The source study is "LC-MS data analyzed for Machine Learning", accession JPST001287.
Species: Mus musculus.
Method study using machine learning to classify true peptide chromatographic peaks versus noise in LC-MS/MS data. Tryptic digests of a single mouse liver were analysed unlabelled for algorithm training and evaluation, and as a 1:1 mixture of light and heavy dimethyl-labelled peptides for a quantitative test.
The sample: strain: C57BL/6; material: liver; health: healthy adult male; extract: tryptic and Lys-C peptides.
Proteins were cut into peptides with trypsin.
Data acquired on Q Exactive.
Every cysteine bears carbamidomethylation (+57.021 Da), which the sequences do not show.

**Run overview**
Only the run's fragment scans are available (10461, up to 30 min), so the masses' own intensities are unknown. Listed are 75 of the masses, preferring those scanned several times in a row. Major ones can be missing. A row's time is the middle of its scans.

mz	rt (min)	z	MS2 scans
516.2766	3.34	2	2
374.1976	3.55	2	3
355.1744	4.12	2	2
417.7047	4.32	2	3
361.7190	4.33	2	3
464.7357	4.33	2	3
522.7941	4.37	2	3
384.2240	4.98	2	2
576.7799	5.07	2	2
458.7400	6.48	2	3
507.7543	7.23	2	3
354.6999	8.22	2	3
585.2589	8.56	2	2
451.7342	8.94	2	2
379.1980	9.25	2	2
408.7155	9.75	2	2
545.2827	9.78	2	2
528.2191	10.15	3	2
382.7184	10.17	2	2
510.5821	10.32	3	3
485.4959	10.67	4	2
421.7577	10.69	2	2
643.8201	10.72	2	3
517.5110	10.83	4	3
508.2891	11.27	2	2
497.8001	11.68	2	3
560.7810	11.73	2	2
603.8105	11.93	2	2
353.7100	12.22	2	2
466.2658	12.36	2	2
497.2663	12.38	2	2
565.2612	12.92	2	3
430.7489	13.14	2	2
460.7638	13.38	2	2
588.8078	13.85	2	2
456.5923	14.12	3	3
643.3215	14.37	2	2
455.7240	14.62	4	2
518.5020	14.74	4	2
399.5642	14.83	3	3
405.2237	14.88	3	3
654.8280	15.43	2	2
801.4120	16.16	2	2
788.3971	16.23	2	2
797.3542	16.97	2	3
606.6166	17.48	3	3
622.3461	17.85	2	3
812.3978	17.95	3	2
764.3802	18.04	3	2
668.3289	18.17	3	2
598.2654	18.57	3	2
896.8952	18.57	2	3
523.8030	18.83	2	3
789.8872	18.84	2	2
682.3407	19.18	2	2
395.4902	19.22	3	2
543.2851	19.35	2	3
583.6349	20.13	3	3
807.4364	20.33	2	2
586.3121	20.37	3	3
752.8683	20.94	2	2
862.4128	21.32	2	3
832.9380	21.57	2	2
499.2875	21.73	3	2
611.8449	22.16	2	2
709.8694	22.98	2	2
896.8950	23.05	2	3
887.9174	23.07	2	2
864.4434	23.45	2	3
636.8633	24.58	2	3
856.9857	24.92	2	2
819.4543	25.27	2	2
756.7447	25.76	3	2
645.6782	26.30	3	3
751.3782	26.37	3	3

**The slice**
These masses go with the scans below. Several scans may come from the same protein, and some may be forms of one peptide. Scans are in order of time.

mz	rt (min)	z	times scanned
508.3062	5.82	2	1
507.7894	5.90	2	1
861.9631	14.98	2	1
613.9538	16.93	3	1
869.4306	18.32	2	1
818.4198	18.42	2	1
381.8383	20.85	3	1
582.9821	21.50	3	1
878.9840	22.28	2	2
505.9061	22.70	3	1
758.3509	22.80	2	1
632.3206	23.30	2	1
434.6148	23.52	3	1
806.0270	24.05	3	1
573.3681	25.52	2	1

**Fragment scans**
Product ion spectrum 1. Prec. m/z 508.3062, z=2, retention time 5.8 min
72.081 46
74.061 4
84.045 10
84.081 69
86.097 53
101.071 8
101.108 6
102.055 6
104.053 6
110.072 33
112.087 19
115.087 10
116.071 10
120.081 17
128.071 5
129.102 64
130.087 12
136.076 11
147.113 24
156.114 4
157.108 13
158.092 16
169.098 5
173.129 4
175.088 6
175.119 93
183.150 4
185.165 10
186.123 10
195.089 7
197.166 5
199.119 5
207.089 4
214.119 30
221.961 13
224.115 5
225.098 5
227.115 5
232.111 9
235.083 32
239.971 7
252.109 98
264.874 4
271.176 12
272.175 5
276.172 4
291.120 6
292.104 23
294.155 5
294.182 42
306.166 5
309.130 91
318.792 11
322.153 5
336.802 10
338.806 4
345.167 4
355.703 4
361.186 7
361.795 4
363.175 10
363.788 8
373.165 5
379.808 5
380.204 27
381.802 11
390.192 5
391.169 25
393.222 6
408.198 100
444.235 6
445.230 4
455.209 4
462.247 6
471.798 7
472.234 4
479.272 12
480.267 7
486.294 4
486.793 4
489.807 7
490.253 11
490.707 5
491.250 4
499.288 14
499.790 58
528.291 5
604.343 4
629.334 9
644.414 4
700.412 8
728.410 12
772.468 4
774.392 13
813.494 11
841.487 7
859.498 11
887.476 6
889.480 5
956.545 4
Candidates:
1. RSQGVTVLR 0.99
Protein: Alpha-methylacyl-CoA racemase (Amacr, O09174)
Ion assignments: 72.081 (immonium V), 74.061 (immonium T), 84.045 (immonium Q-NH3), 86.097 (immonium L/I), 101.071 (immonium Q), 112.087 (immonium R-NH3), 157.108 (y1-H2O), 158.092 (y1-NH3), 175.119 (y1), 227.115 (b2-NH3), 271.176 (y2-NH3), 306.166 (b6-H2O 2+), 355.703 (b7-H2O 2+), 499.790 (prec-NH3 2+), 528.291 (b5), 629.334 (b6), 644.414 (y6), 700.412 (a7), 728.410 (b7), 772.468 (y7), 813.494 (a8), 841.487 (b8), 859.498 (y8)

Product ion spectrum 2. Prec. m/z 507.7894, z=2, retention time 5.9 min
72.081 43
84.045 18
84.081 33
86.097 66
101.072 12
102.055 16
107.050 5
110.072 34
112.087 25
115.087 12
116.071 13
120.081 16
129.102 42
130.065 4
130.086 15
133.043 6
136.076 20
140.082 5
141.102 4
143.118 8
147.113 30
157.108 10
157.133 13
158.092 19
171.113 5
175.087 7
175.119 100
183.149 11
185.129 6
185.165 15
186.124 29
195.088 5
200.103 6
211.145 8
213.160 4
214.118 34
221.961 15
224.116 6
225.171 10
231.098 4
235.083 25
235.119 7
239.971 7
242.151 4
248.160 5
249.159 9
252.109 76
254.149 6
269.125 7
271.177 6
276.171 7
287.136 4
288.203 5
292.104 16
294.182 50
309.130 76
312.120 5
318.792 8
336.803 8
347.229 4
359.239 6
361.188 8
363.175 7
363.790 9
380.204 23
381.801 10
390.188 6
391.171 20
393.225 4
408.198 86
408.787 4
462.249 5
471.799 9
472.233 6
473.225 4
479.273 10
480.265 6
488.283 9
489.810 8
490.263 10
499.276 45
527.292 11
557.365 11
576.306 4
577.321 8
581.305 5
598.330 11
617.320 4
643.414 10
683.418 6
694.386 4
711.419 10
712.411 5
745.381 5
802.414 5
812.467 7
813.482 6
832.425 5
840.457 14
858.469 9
Candidates:
1. RLQEALER 0.90
Ion assignments: 84.045 (immonium E-H2O), 86.097 (immonium L/I), 101.072 (immonium Q), 102.055 (immonium E), 112.087 (immonium R-NH3), 157.108 (y1-H2O), 158.092 (y1-NH3), 175.119 (y1), 287.136 (y2-NH3), 488.283 (y4), 499.276 (prec-NH3 2+), 527.292 (b4), 581.305 (b5-NH3), 598.330 (b5), 617.320 (y5), 683.418 (a6), 694.386 (b6-NH3), 711.419 (b6), 745.381 (y6), 812.467 (a7), 840.457 (b7), 858.469 (y7)

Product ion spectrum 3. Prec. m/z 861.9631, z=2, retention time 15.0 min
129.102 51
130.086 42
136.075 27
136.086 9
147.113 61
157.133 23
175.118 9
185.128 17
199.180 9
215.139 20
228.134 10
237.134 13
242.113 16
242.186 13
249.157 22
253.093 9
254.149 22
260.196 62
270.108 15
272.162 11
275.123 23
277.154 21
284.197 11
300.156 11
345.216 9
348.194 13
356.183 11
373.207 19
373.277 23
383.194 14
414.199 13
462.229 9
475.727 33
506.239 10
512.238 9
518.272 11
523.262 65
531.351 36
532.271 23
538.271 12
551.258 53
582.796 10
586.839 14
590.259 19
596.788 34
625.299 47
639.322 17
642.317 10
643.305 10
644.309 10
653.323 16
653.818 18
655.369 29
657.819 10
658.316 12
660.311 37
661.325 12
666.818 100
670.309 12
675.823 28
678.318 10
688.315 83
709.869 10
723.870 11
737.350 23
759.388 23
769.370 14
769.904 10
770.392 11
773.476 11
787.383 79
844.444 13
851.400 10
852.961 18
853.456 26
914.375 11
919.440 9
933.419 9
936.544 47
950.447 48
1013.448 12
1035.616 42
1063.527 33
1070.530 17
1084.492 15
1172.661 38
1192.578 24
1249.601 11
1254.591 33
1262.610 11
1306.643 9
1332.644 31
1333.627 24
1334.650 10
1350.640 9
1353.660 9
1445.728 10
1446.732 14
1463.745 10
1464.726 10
Candidates: unknown

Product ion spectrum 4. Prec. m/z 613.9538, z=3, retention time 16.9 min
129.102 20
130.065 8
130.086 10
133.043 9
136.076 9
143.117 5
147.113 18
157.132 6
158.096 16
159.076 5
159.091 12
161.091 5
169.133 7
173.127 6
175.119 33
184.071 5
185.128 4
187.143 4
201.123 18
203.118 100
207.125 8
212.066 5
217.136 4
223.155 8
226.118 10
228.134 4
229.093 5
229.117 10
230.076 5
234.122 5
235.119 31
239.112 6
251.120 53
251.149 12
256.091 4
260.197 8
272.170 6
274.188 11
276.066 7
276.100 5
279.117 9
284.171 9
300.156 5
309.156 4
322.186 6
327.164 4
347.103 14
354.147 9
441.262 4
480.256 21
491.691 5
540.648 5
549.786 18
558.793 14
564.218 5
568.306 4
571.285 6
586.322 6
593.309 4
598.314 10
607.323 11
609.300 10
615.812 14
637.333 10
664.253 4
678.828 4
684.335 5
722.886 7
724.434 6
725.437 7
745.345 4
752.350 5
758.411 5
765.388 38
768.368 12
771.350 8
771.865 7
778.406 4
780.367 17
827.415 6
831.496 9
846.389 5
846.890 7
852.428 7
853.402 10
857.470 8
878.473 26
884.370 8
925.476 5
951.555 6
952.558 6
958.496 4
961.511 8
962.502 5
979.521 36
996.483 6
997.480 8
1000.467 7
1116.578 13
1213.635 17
Candidates: not identified

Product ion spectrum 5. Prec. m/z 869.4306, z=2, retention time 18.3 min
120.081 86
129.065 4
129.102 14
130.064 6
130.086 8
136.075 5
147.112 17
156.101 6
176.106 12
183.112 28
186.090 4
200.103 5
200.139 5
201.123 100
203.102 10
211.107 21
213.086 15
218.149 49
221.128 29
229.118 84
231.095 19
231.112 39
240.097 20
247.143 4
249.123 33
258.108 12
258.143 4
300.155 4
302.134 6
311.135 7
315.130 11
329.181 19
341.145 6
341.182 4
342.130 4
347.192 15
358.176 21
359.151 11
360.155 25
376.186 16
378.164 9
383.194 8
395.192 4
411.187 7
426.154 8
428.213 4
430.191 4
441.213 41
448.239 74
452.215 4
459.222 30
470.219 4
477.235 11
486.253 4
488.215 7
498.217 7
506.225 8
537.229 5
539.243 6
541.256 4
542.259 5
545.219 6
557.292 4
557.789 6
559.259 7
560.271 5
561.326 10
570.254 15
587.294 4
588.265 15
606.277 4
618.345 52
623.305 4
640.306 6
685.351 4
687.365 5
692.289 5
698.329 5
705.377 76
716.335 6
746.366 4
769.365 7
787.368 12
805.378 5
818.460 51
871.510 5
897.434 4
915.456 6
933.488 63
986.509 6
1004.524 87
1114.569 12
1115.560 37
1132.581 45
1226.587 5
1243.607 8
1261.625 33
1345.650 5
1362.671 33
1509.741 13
Candidates:
1. EVFTEQADLSGITEAK 0.99
Protein: Serine (or cysteine) peptidase inhibitor, clade A, member 3K (Serpina3k, A0A0R4J0I1)
Ion assignments: 120.081 (immonium F), 129.102 (y1-H2O), 130.086 (y1-NH3), 147.112 (y1), 200.103 (int QA), 200.139 (y2-H2O), 201.123 (a2), 203.102 (int TE-CO), 211.107 (b2-H2O), 213.086 (int TE-H2O), 218.149 (y2), 221.128 (int FT-CO), 229.118 (b2), 231.095 (int TE), 231.112 (int FT-H2O), 240.097 (int EQ-H2O), 247.143 (int VF), 249.123 (int FT), 258.108 (int EQ), 258.143 (int LSG), 300.155 (int ADL), 302.134 (int TEA), 315.130 (int QAD), 329.181 (y3-H2O), 347.192 (y3), 358.176 (b3-H2O), 360.155 (int FTE-H2O), 376.186 (b3), 378.164 (int FTE), 428.213 (int QADL), 430.191 (int TEQA), 448.239 (y4), 459.222 (b4-H2O), 477.235 (b4), 506.225 (int FTEQ), 557.789 (y11-H2O 2+), 561.326 (y5), 588.265 (b5-H2O), 606.277 (b5), 618.345 (y6), 687.365 (y7-H2O), 705.377 (y7), 746.366 (y14-H2O 2+), 787.368 (b7-H2O), 805.378 (b7), 818.460 (y8), 933.488 (y9), 986.509 (y10-H2O), 1004.524 (y10), 1114.569 (y11-H2O), 1115.560 (y11-NH3), 1132.581 (y11), 1243.607 (y12-H2O), 1261.625 (y12), 1345.650 (y13-NH3), 1362.671 (y13), 1509.741 (y14)

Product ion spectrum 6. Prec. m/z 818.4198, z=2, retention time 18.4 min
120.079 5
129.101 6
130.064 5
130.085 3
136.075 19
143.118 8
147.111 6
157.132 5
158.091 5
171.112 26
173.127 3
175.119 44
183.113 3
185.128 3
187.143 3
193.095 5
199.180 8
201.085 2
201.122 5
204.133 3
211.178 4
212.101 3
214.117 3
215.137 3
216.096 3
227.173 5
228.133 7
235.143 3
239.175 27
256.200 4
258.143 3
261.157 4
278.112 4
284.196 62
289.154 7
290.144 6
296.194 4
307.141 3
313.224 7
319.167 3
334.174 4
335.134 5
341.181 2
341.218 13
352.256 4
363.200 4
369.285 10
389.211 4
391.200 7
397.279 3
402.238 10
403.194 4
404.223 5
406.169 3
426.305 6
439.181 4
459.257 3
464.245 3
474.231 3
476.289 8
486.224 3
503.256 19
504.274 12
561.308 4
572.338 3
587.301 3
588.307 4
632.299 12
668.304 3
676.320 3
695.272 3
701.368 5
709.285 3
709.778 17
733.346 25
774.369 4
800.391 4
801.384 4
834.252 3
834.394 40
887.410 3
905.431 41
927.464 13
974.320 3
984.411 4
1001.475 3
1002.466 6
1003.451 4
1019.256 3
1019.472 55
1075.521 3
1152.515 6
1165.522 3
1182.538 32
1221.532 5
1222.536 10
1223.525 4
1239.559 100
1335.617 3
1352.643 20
Candidates:
1. IGLLGYNATTENVDR 0.99
Protein: Alanine--glyoxylate aminotransferase (Agxt, O35423)
Ion assignments: 136.075 (immonium Y), 143.118 (a2), 158.091 (y1-NH3), 171.112 (b2), 175.119 (y1), 199.180 (int LL-CO), 214.117 (int NV), 227.173 (int LL), 256.200 (a3), 278.112 (int YN), 284.196 (b3), 290.144 (y2), 334.174 (int LGY), 335.134 (int GYN), 341.218 (int GLLG), 369.285 (a4), 389.211 (y3), 397.279 (b4), 406.169 (int GYNA), 486.224 (y4-NH3), 503.256 (y4), 632.299 (y5), 668.304 (y12-NH3 2+), 733.346 (y6), 834.394 (y7), 887.410 (y8-H2O), 905.431 (y8), 1019.472 (y9), 1182.538 (y10), 1222.536 (y11-NH3), 1239.559 (y11), 1335.617 (y12-NH3), 1352.643 (y12)

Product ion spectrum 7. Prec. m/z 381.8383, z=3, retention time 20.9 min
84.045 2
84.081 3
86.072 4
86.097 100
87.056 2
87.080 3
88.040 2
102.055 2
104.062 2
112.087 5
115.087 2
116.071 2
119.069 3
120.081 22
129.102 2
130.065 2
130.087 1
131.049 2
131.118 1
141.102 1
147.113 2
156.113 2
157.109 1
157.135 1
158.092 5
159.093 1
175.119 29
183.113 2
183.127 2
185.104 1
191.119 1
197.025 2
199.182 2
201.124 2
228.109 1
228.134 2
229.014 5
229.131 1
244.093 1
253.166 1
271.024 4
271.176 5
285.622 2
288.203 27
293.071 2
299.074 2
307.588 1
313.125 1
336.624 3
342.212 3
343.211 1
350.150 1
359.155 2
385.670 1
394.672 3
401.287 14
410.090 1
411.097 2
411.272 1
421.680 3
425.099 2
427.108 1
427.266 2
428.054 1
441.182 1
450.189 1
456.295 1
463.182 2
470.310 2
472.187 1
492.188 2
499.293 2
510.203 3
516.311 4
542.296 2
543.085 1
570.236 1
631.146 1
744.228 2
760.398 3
Candidates: no peptide assigned

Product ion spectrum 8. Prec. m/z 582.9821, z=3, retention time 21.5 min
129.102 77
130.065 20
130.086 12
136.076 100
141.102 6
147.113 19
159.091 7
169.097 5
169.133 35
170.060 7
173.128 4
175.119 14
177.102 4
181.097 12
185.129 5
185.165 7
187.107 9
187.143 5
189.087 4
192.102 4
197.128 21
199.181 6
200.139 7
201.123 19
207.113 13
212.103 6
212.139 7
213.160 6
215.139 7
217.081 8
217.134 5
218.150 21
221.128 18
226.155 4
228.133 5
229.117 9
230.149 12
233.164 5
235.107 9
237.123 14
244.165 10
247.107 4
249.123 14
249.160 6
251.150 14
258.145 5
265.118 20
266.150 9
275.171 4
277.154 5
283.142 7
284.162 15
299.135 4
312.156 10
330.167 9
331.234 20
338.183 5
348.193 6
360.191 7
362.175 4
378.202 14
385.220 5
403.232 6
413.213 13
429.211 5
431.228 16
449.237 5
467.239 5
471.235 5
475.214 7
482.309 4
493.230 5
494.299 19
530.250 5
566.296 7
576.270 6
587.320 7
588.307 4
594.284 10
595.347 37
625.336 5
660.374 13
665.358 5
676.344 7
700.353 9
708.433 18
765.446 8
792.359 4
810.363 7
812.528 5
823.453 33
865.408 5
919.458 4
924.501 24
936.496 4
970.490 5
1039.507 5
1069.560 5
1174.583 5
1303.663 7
Candidates:
1. TKPVSFYTDITYLAK 0.99
Protein: Alanine--glyoxylate aminotransferase (Agxt, O35423)
Ion assignments: 129.102 (y1-H2O), 130.086 (y1-NH3), 136.076 (immonium Y), 147.113 (y1), 200.139 (y2-H2O), 201.123 (y2-NH3), 212.139 (b2-H2O), 218.150 (y2), 230.149 (b2), 266.150 (int PVS-H2O), 284.162 (int PVS), 312.156 (int TDI-H2O), 330.167 (int TDI), 331.234 (y3), 348.193 (int YLA), 360.191 (int ITY-H2O), 378.202 (int ITY), 431.228 (int PVSF), 449.237 (int TYLA), 493.230 (int YTDI), 494.299 (y4), 595.347 (y5), 660.374 (b6), 708.433 (y6), 823.453 (y7), 924.501 (y8), 1039.507 (b9), 1069.560 (y9-H2O), 1303.663 (y11-H2O)

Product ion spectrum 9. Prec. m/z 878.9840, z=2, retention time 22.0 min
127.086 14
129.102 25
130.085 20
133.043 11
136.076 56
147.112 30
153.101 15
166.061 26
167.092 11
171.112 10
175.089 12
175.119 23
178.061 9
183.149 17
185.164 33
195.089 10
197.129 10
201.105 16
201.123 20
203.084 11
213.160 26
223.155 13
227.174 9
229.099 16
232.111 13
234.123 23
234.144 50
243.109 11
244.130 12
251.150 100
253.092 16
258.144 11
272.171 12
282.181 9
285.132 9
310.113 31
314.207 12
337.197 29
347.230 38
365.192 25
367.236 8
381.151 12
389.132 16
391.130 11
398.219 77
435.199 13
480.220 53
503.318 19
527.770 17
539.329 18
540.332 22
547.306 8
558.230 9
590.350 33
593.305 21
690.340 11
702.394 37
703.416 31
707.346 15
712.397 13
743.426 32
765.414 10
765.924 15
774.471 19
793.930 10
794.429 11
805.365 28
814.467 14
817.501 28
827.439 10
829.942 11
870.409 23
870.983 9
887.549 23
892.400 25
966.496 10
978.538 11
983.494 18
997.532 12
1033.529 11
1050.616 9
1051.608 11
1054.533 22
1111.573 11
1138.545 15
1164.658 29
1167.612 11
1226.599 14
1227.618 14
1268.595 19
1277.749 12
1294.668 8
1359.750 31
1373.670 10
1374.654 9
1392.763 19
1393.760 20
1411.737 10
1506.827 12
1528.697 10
Candidates:
1. VAGHDINYLALSGVLSK 0.99
Protein: Alpha-methylacyl-CoA racemase (Amacr, O09174)
Ion assignments: 129.102 (y1-H2O), 130.085 (y1-NH3), 136.076 (immonium Y), 147.112 (y1), 153.101 (b2-H2O), 171.112 (b2), 234.144 (y2), 244.130 (int SGV), 258.144 (int LSG), 310.113 (int GHD), 337.197 (a4), 347.230 (y3), 365.192 (b4), 381.151 (int AGHD), 480.220 (b5), 503.318 (y5), 527.770 (b10 2+), 590.350 (y6), 593.305 (b6), 707.346 (b7), 765.414 (y14 2+), 774.471 (y8), 793.930 (y15 2+), 794.429 (y15 2+ 13C), 870.409 (b8), 887.549 (y9), 983.494 (b9), 1050.616 (y10), 1054.533 (b10), 1164.658 (y11), 1167.612 (b11), 1277.749 (y12), 1392.763 (y13), 1393.760 (y13 13C)
Probable co-eluting peptide: IHFPLATYAPVISAEK, 2+, precursor 878.98. Ions: 251.150 (b2), 398.219 (b3), 547.306 (y5), 743.426 (y7), 814.467 (y8), 1359.750 (y13), 1506.827 (y14)

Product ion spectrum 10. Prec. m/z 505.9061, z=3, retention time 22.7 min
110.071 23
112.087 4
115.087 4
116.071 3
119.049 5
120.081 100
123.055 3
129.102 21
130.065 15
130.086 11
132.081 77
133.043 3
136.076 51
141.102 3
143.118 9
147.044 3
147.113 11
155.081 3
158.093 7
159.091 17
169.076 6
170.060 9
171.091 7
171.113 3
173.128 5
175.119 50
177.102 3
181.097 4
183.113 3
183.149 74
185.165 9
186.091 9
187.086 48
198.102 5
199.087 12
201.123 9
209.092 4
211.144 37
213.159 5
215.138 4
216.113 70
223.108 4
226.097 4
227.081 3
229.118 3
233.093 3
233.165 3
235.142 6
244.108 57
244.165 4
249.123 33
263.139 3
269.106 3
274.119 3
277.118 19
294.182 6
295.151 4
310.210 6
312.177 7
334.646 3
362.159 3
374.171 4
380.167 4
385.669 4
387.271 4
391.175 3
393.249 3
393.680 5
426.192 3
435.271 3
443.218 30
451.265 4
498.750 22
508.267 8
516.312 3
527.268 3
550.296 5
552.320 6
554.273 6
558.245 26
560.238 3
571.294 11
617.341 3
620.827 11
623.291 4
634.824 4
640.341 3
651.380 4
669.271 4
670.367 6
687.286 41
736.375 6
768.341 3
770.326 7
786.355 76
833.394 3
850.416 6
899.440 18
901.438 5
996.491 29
Candidates:
1. GWFEPIVEDMHR 0.99
Protein: Apolipoprotein E (Apoe, P08226)
Ion assignments: 110.071 (immonium H), 112.087 (immonium R-NH3), 120.081 (immonium F), 158.093 (y1-NH3), 159.091 (immonium W), 175.119 (y1), 183.149 (int PI-CO), 185.165 (int IV-CO), 201.123 (int VE-CO), 211.144 (int PI), 213.159 (int IV), 216.113 (a2), 226.097 (b2-H2O), 229.118 (int VE), 244.108 (b2), 249.123 (int FE-CO), 269.106 (int MH), 277.118 (int FE), 295.151 (y2-NH3), 310.210 (int PIV), 312.177 (y2), 374.171 (int FEP), 391.175 (b3), 393.680 (y6 2+), 426.192 (y3-NH3), 443.218 (y3), 498.750 (y8 2+), 558.245 (y4), 669.271 (y5-H2O), 687.286 (y5), 768.341 (y6-H2O), 786.355 (y6), 899.440 (y7), 996.491 (y8)

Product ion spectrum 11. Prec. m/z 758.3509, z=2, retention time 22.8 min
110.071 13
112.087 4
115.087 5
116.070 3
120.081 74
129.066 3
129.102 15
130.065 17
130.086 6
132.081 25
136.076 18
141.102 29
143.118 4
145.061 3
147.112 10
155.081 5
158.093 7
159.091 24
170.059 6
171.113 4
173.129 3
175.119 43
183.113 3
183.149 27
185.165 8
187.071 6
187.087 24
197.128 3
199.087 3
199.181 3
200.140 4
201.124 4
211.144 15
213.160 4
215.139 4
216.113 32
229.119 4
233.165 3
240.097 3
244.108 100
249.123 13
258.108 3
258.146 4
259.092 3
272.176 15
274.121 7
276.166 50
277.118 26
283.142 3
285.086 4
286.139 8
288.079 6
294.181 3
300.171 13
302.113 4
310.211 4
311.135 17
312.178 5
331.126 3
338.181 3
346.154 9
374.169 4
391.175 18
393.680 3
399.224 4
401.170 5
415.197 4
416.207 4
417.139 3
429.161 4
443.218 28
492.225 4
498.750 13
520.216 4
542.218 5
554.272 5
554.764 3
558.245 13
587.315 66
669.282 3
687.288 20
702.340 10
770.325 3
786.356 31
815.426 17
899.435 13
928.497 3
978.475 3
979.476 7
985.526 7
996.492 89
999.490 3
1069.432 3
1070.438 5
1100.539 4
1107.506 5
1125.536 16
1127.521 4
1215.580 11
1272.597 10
The same neutral mass as scan 10, at another charge and at about the same time. Recurring here: that scan's y3, y4, y5, y6, y6 2+, y7, y8 and y8 2+.
Candidates:
1. GWFEPIVEDMHR 0.90
Protein: Apolipoprotein E (Apoe, P08226)
Ion assignments: 110.071 (immonium H), 112.087 (immonium R-NH3), 120.081 (immonium F), 158.093 (y1-NH3), 159.091 (immonium W), 175.119 (y1), 183.149 (int PI-CO), 185.165 (int IV-CO), 201.124 (int VE-CO), 211.144 (int PI), 213.160 (int IV), 216.113 (a2), 229.119 (int VE), 244.108 (b2), 249.123 (int FE-CO), 277.118 (int FE), 310.211 (int PIV), 312.178 (y2), 374.169 (int FEP), 391.175 (b3), 393.680 (y6 2+), 443.218 (y3), 492.225 (a4), 498.750 (y8 2+), 520.216 (b4), 558.245 (y4), 669.282 (y5-H2O), 687.288 (y5), 786.356 (y6), 899.435 (y7), 978.475 (y8-H2O), 996.492 (y8), 1125.536 (y9), 1272.597 (y10)

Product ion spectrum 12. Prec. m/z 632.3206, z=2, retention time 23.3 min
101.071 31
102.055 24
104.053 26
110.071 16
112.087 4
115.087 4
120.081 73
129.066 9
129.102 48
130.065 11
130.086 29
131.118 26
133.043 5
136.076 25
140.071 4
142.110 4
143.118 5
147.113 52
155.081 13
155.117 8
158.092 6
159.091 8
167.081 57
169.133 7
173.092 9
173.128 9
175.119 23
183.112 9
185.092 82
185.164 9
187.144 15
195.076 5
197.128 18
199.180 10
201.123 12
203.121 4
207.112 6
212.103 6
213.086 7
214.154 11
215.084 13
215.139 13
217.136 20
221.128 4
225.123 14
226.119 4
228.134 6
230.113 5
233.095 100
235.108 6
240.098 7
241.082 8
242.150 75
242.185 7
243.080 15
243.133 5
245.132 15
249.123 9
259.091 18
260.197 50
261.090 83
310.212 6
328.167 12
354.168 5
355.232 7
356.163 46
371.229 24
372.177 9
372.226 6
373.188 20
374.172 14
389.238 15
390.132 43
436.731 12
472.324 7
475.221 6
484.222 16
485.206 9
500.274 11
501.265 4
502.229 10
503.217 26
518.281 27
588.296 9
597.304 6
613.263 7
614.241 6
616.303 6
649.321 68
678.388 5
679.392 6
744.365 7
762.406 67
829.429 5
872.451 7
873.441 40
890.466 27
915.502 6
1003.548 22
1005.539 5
Candidates:
1. EMLQIMEEIK 0.99
Protein: Alanine--glyoxylate aminotransferase (Agxt, O35423)
Ion assignments: 101.071 (immonium Q), 102.055 (a1), 104.053 (immonium M), 129.102 (y1-H2O), 130.086 (y1-NH3), 147.113 (y1), 214.154 (int LQ-CO), 215.139 (int EI-CO), 217.136 (int ML-CO), 225.123 (int EI-H2O), 233.095 (a2), 241.082 (int EE-H2O), 242.150 (int LQ), 242.185 (y2-H2O), 243.080 (b2-H2O), 243.133 (int EI), 245.132 (int ML), 259.091 (int EE), 260.197 (y2), 261.090 (b2), 354.168 (int EEI-H2O), 355.232 (int LQI), 356.163 (b3-H2O), 371.229 (y3-H2O), 372.177 (int EEI), 373.188 (int MLQ), 374.172 (b3), 389.238 (y3), 390.132 (int MEE), 436.731 (y7-H2O 2+), 484.222 (b4-H2O), 485.206 (b4-NH3), 500.274 (y4-H2O), 502.229 (b4), 503.217 (int IMEE), 518.281 (y4), 597.304 (b5-H2O), 649.321 (y5), 762.406 (y6), 872.451 (y7-H2O), 873.441 (y7-NH3), 890.466 (y7), 1003.548 (y8)

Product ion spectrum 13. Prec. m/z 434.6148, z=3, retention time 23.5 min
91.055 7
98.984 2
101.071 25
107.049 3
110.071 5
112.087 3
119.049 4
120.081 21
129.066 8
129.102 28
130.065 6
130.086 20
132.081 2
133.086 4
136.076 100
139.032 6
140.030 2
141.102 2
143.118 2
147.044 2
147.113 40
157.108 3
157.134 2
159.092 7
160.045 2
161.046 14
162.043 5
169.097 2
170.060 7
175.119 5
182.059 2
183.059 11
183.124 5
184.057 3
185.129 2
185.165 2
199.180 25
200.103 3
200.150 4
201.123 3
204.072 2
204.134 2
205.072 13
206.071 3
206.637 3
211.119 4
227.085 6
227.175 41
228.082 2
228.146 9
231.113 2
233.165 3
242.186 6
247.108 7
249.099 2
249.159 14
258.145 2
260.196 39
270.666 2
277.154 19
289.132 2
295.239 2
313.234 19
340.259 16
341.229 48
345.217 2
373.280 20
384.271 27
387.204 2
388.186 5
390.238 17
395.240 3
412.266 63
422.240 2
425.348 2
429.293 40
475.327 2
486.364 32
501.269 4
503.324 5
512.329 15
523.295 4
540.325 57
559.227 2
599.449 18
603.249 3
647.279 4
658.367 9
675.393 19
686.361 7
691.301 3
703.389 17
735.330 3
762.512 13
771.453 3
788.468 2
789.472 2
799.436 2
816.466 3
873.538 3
Candidates:
1. RALAQYLLLLK 0.99
Protein: Peroxisomal membrane protein 2 (Pxmp2, P42925)
Ion assignments: 101.071 (immonium Q), 112.087 (immonium R-NH3), 129.102 (y1-H2O), 130.086 (y1-NH3), 136.076 (immonium Y), 147.113 (y1), 157.134 (int AL-CO), 185.129 (int AL), 199.180 (int LL-CO), 200.103 (int AQ), 200.150 (a2), 206.637 (b4 2+), 211.119 (b2-NH3), 227.175 (int LL), 228.146 (b2), 242.186 (y2-H2O), 249.159 (int YL-CO), 260.196 (y2), 270.666 (b5 2+), 277.154 (int YL), 313.234 (a3), 340.259 (int LLL), 341.229 (b3), 373.280 (y3), 384.271 (a4), 390.238 (int YLL), 395.240 (b4-NH3), 412.266 (b4), 486.364 (y4), 503.324 (int YLLL), 512.329 (a5), 523.295 (b5-NH3), 540.325 (b5), 599.449 (y5), 675.393 (a6), 686.361 (b6-NH3), 703.389 (b6), 762.512 (y6), 816.466 (b7), 873.538 (y7-NH3)

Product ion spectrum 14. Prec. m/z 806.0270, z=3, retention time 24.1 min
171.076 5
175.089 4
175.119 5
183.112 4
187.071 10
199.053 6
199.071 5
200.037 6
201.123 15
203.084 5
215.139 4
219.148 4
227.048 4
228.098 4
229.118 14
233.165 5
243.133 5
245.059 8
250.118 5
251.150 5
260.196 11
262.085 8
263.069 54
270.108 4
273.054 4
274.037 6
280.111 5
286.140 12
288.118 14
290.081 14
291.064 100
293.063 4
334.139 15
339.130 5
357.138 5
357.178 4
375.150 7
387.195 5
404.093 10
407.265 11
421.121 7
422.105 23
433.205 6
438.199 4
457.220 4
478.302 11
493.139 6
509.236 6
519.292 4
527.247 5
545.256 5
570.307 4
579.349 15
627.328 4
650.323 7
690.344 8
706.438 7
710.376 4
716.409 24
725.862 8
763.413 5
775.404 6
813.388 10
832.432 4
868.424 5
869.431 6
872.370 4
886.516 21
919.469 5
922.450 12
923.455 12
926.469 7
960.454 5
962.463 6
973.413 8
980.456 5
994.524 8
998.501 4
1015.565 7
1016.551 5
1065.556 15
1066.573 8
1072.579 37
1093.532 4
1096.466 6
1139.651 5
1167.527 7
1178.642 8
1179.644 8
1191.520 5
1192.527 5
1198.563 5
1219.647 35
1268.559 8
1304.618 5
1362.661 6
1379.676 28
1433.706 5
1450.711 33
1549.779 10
Candidates: unassigned

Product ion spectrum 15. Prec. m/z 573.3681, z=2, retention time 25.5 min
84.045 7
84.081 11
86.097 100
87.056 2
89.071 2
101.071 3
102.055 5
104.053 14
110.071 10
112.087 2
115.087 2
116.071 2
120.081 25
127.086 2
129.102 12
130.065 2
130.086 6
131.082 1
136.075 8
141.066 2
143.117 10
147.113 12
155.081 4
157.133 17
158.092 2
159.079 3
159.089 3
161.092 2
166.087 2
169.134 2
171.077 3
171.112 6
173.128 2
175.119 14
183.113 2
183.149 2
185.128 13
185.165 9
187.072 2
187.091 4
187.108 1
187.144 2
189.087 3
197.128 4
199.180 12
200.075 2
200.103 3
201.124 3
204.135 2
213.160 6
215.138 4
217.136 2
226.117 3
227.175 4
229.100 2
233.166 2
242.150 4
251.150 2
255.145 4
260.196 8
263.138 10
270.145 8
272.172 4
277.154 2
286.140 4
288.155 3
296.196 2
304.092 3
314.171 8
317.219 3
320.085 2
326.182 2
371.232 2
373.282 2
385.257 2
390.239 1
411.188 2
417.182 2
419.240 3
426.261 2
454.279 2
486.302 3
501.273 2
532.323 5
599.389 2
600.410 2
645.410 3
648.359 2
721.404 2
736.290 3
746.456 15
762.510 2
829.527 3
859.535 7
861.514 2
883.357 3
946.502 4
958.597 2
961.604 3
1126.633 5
Relative to scan 13, the neutral mass is about 156.10 Da lighter. Shared peaks include scan 13's y1, y2, y3 and y6. Moved by the same mass: that scan's b3 to 185.128 (b2 here).
Candidates:
1. ALAQYLLLLK 0.98
Protein: Peroxisomal membrane protein 2 (Pxmp2, P42925)
Ion assignments: 84.045 (immonium Q-NH3), 84.081 (immonium K-NH3), 86.097 (immonium L/I), 101.071 (immonium Q), 129.102 (y1-H2O), 130.086 (y1-NH3), 136.075 (immonium Y), 147.113 (y1), 157.133 (a2), 185.128 (b2), 260.196 (y2), 373.282 (y3), 390.239 (int YLL), 762.510 (y6), 961.604 (y8)

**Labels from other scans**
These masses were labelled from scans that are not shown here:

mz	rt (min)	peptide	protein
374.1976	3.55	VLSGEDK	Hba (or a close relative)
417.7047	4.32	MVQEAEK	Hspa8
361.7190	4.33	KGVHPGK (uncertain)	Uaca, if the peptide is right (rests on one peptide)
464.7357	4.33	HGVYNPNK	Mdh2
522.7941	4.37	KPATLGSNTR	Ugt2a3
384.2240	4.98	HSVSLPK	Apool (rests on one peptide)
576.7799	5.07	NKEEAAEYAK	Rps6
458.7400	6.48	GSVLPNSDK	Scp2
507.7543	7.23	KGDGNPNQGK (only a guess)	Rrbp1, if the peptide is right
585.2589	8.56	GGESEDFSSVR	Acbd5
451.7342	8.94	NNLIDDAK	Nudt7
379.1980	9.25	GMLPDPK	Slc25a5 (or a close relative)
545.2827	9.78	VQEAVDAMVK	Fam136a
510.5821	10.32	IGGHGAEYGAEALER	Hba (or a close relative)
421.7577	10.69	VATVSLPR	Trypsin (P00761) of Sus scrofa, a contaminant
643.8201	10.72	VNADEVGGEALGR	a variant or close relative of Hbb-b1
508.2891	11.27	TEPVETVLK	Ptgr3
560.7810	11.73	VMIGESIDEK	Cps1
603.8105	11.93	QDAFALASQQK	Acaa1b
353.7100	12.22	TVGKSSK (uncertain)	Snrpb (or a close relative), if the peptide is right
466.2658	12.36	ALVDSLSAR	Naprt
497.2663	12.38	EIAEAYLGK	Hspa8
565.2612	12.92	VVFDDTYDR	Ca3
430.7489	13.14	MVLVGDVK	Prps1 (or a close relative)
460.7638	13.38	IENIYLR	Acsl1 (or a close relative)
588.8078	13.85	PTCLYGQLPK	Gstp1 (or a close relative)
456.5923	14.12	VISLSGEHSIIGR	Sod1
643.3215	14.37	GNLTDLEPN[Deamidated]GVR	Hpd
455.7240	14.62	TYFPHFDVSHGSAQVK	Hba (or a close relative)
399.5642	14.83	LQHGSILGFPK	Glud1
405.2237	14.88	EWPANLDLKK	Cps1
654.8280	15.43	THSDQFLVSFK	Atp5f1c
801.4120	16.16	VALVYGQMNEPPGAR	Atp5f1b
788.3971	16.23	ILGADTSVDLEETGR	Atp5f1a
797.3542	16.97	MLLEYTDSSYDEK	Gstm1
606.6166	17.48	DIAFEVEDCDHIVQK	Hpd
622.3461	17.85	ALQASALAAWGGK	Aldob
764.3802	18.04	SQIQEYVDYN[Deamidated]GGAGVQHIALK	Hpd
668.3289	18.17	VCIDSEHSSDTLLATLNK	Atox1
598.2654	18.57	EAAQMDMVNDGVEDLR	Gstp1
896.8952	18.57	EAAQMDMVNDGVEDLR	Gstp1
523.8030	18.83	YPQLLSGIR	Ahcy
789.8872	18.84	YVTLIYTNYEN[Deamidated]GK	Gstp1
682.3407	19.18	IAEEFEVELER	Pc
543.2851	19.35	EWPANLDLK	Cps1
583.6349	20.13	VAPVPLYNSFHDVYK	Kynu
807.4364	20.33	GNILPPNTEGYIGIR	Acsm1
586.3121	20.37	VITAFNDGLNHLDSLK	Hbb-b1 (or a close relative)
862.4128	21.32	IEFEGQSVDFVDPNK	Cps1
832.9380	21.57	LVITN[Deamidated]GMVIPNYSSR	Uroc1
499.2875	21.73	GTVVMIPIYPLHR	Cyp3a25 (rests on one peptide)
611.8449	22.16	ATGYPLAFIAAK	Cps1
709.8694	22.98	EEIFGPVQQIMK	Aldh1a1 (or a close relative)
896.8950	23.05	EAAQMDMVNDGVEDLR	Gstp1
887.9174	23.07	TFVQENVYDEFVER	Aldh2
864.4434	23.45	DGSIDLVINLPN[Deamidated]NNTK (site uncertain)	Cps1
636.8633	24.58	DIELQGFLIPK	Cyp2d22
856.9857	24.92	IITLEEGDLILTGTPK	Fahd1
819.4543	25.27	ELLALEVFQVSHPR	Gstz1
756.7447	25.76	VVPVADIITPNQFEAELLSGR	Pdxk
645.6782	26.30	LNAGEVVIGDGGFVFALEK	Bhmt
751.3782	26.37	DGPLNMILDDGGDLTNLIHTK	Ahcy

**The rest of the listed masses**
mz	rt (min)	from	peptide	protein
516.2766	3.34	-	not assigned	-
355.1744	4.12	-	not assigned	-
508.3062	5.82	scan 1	RSQGVTVLR	Amacr
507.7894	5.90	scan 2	RLQEALER	-
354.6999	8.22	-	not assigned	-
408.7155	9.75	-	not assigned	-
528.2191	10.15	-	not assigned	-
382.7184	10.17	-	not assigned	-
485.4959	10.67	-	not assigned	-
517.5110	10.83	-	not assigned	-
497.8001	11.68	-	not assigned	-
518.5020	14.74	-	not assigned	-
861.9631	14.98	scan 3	not assigned	-
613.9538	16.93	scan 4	not assigned	-
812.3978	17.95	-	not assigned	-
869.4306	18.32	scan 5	EVFTEQADLSGITEAK	Serpina3k
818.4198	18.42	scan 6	IGLLGYNATTENVDR	Agxt
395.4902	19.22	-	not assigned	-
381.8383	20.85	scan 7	not assigned	-
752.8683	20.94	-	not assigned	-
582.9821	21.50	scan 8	TKPVSFYTDITYLAK	Agxt
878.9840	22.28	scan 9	VAGHDINYLALSGVLSK	Amacr
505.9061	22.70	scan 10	GWFEPIVEDMHR	Apoe
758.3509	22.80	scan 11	GWFEPIVEDMHR	Apoe
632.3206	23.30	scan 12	EMLQIMEEIK	Agxt
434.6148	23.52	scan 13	RALAQYLLLLK	Pxmp2
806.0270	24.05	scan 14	not assigned	-
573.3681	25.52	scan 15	ALAQYLLLLK	Pxmp2

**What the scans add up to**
- Scans 1 and 9: 2 peptides of Alpha-methylacyl-CoA racemase (Amacr, O09174). These scans cover residues 58-66 and 118-134 of its 381 residues.
- Scans 6, 8 and 12: 3 peptides of Alanine--glyoxylate aminotransferase (Agxt, O35423). These scans cover residues 74-83, 257-271 and 383-397 of its 414 residues.
- Scans 13 and 15: 2 peptides of Peroxisomal membrane protein 2 (Pxmp2, P42925). These scans cover residues 20-30 of its 194 residues.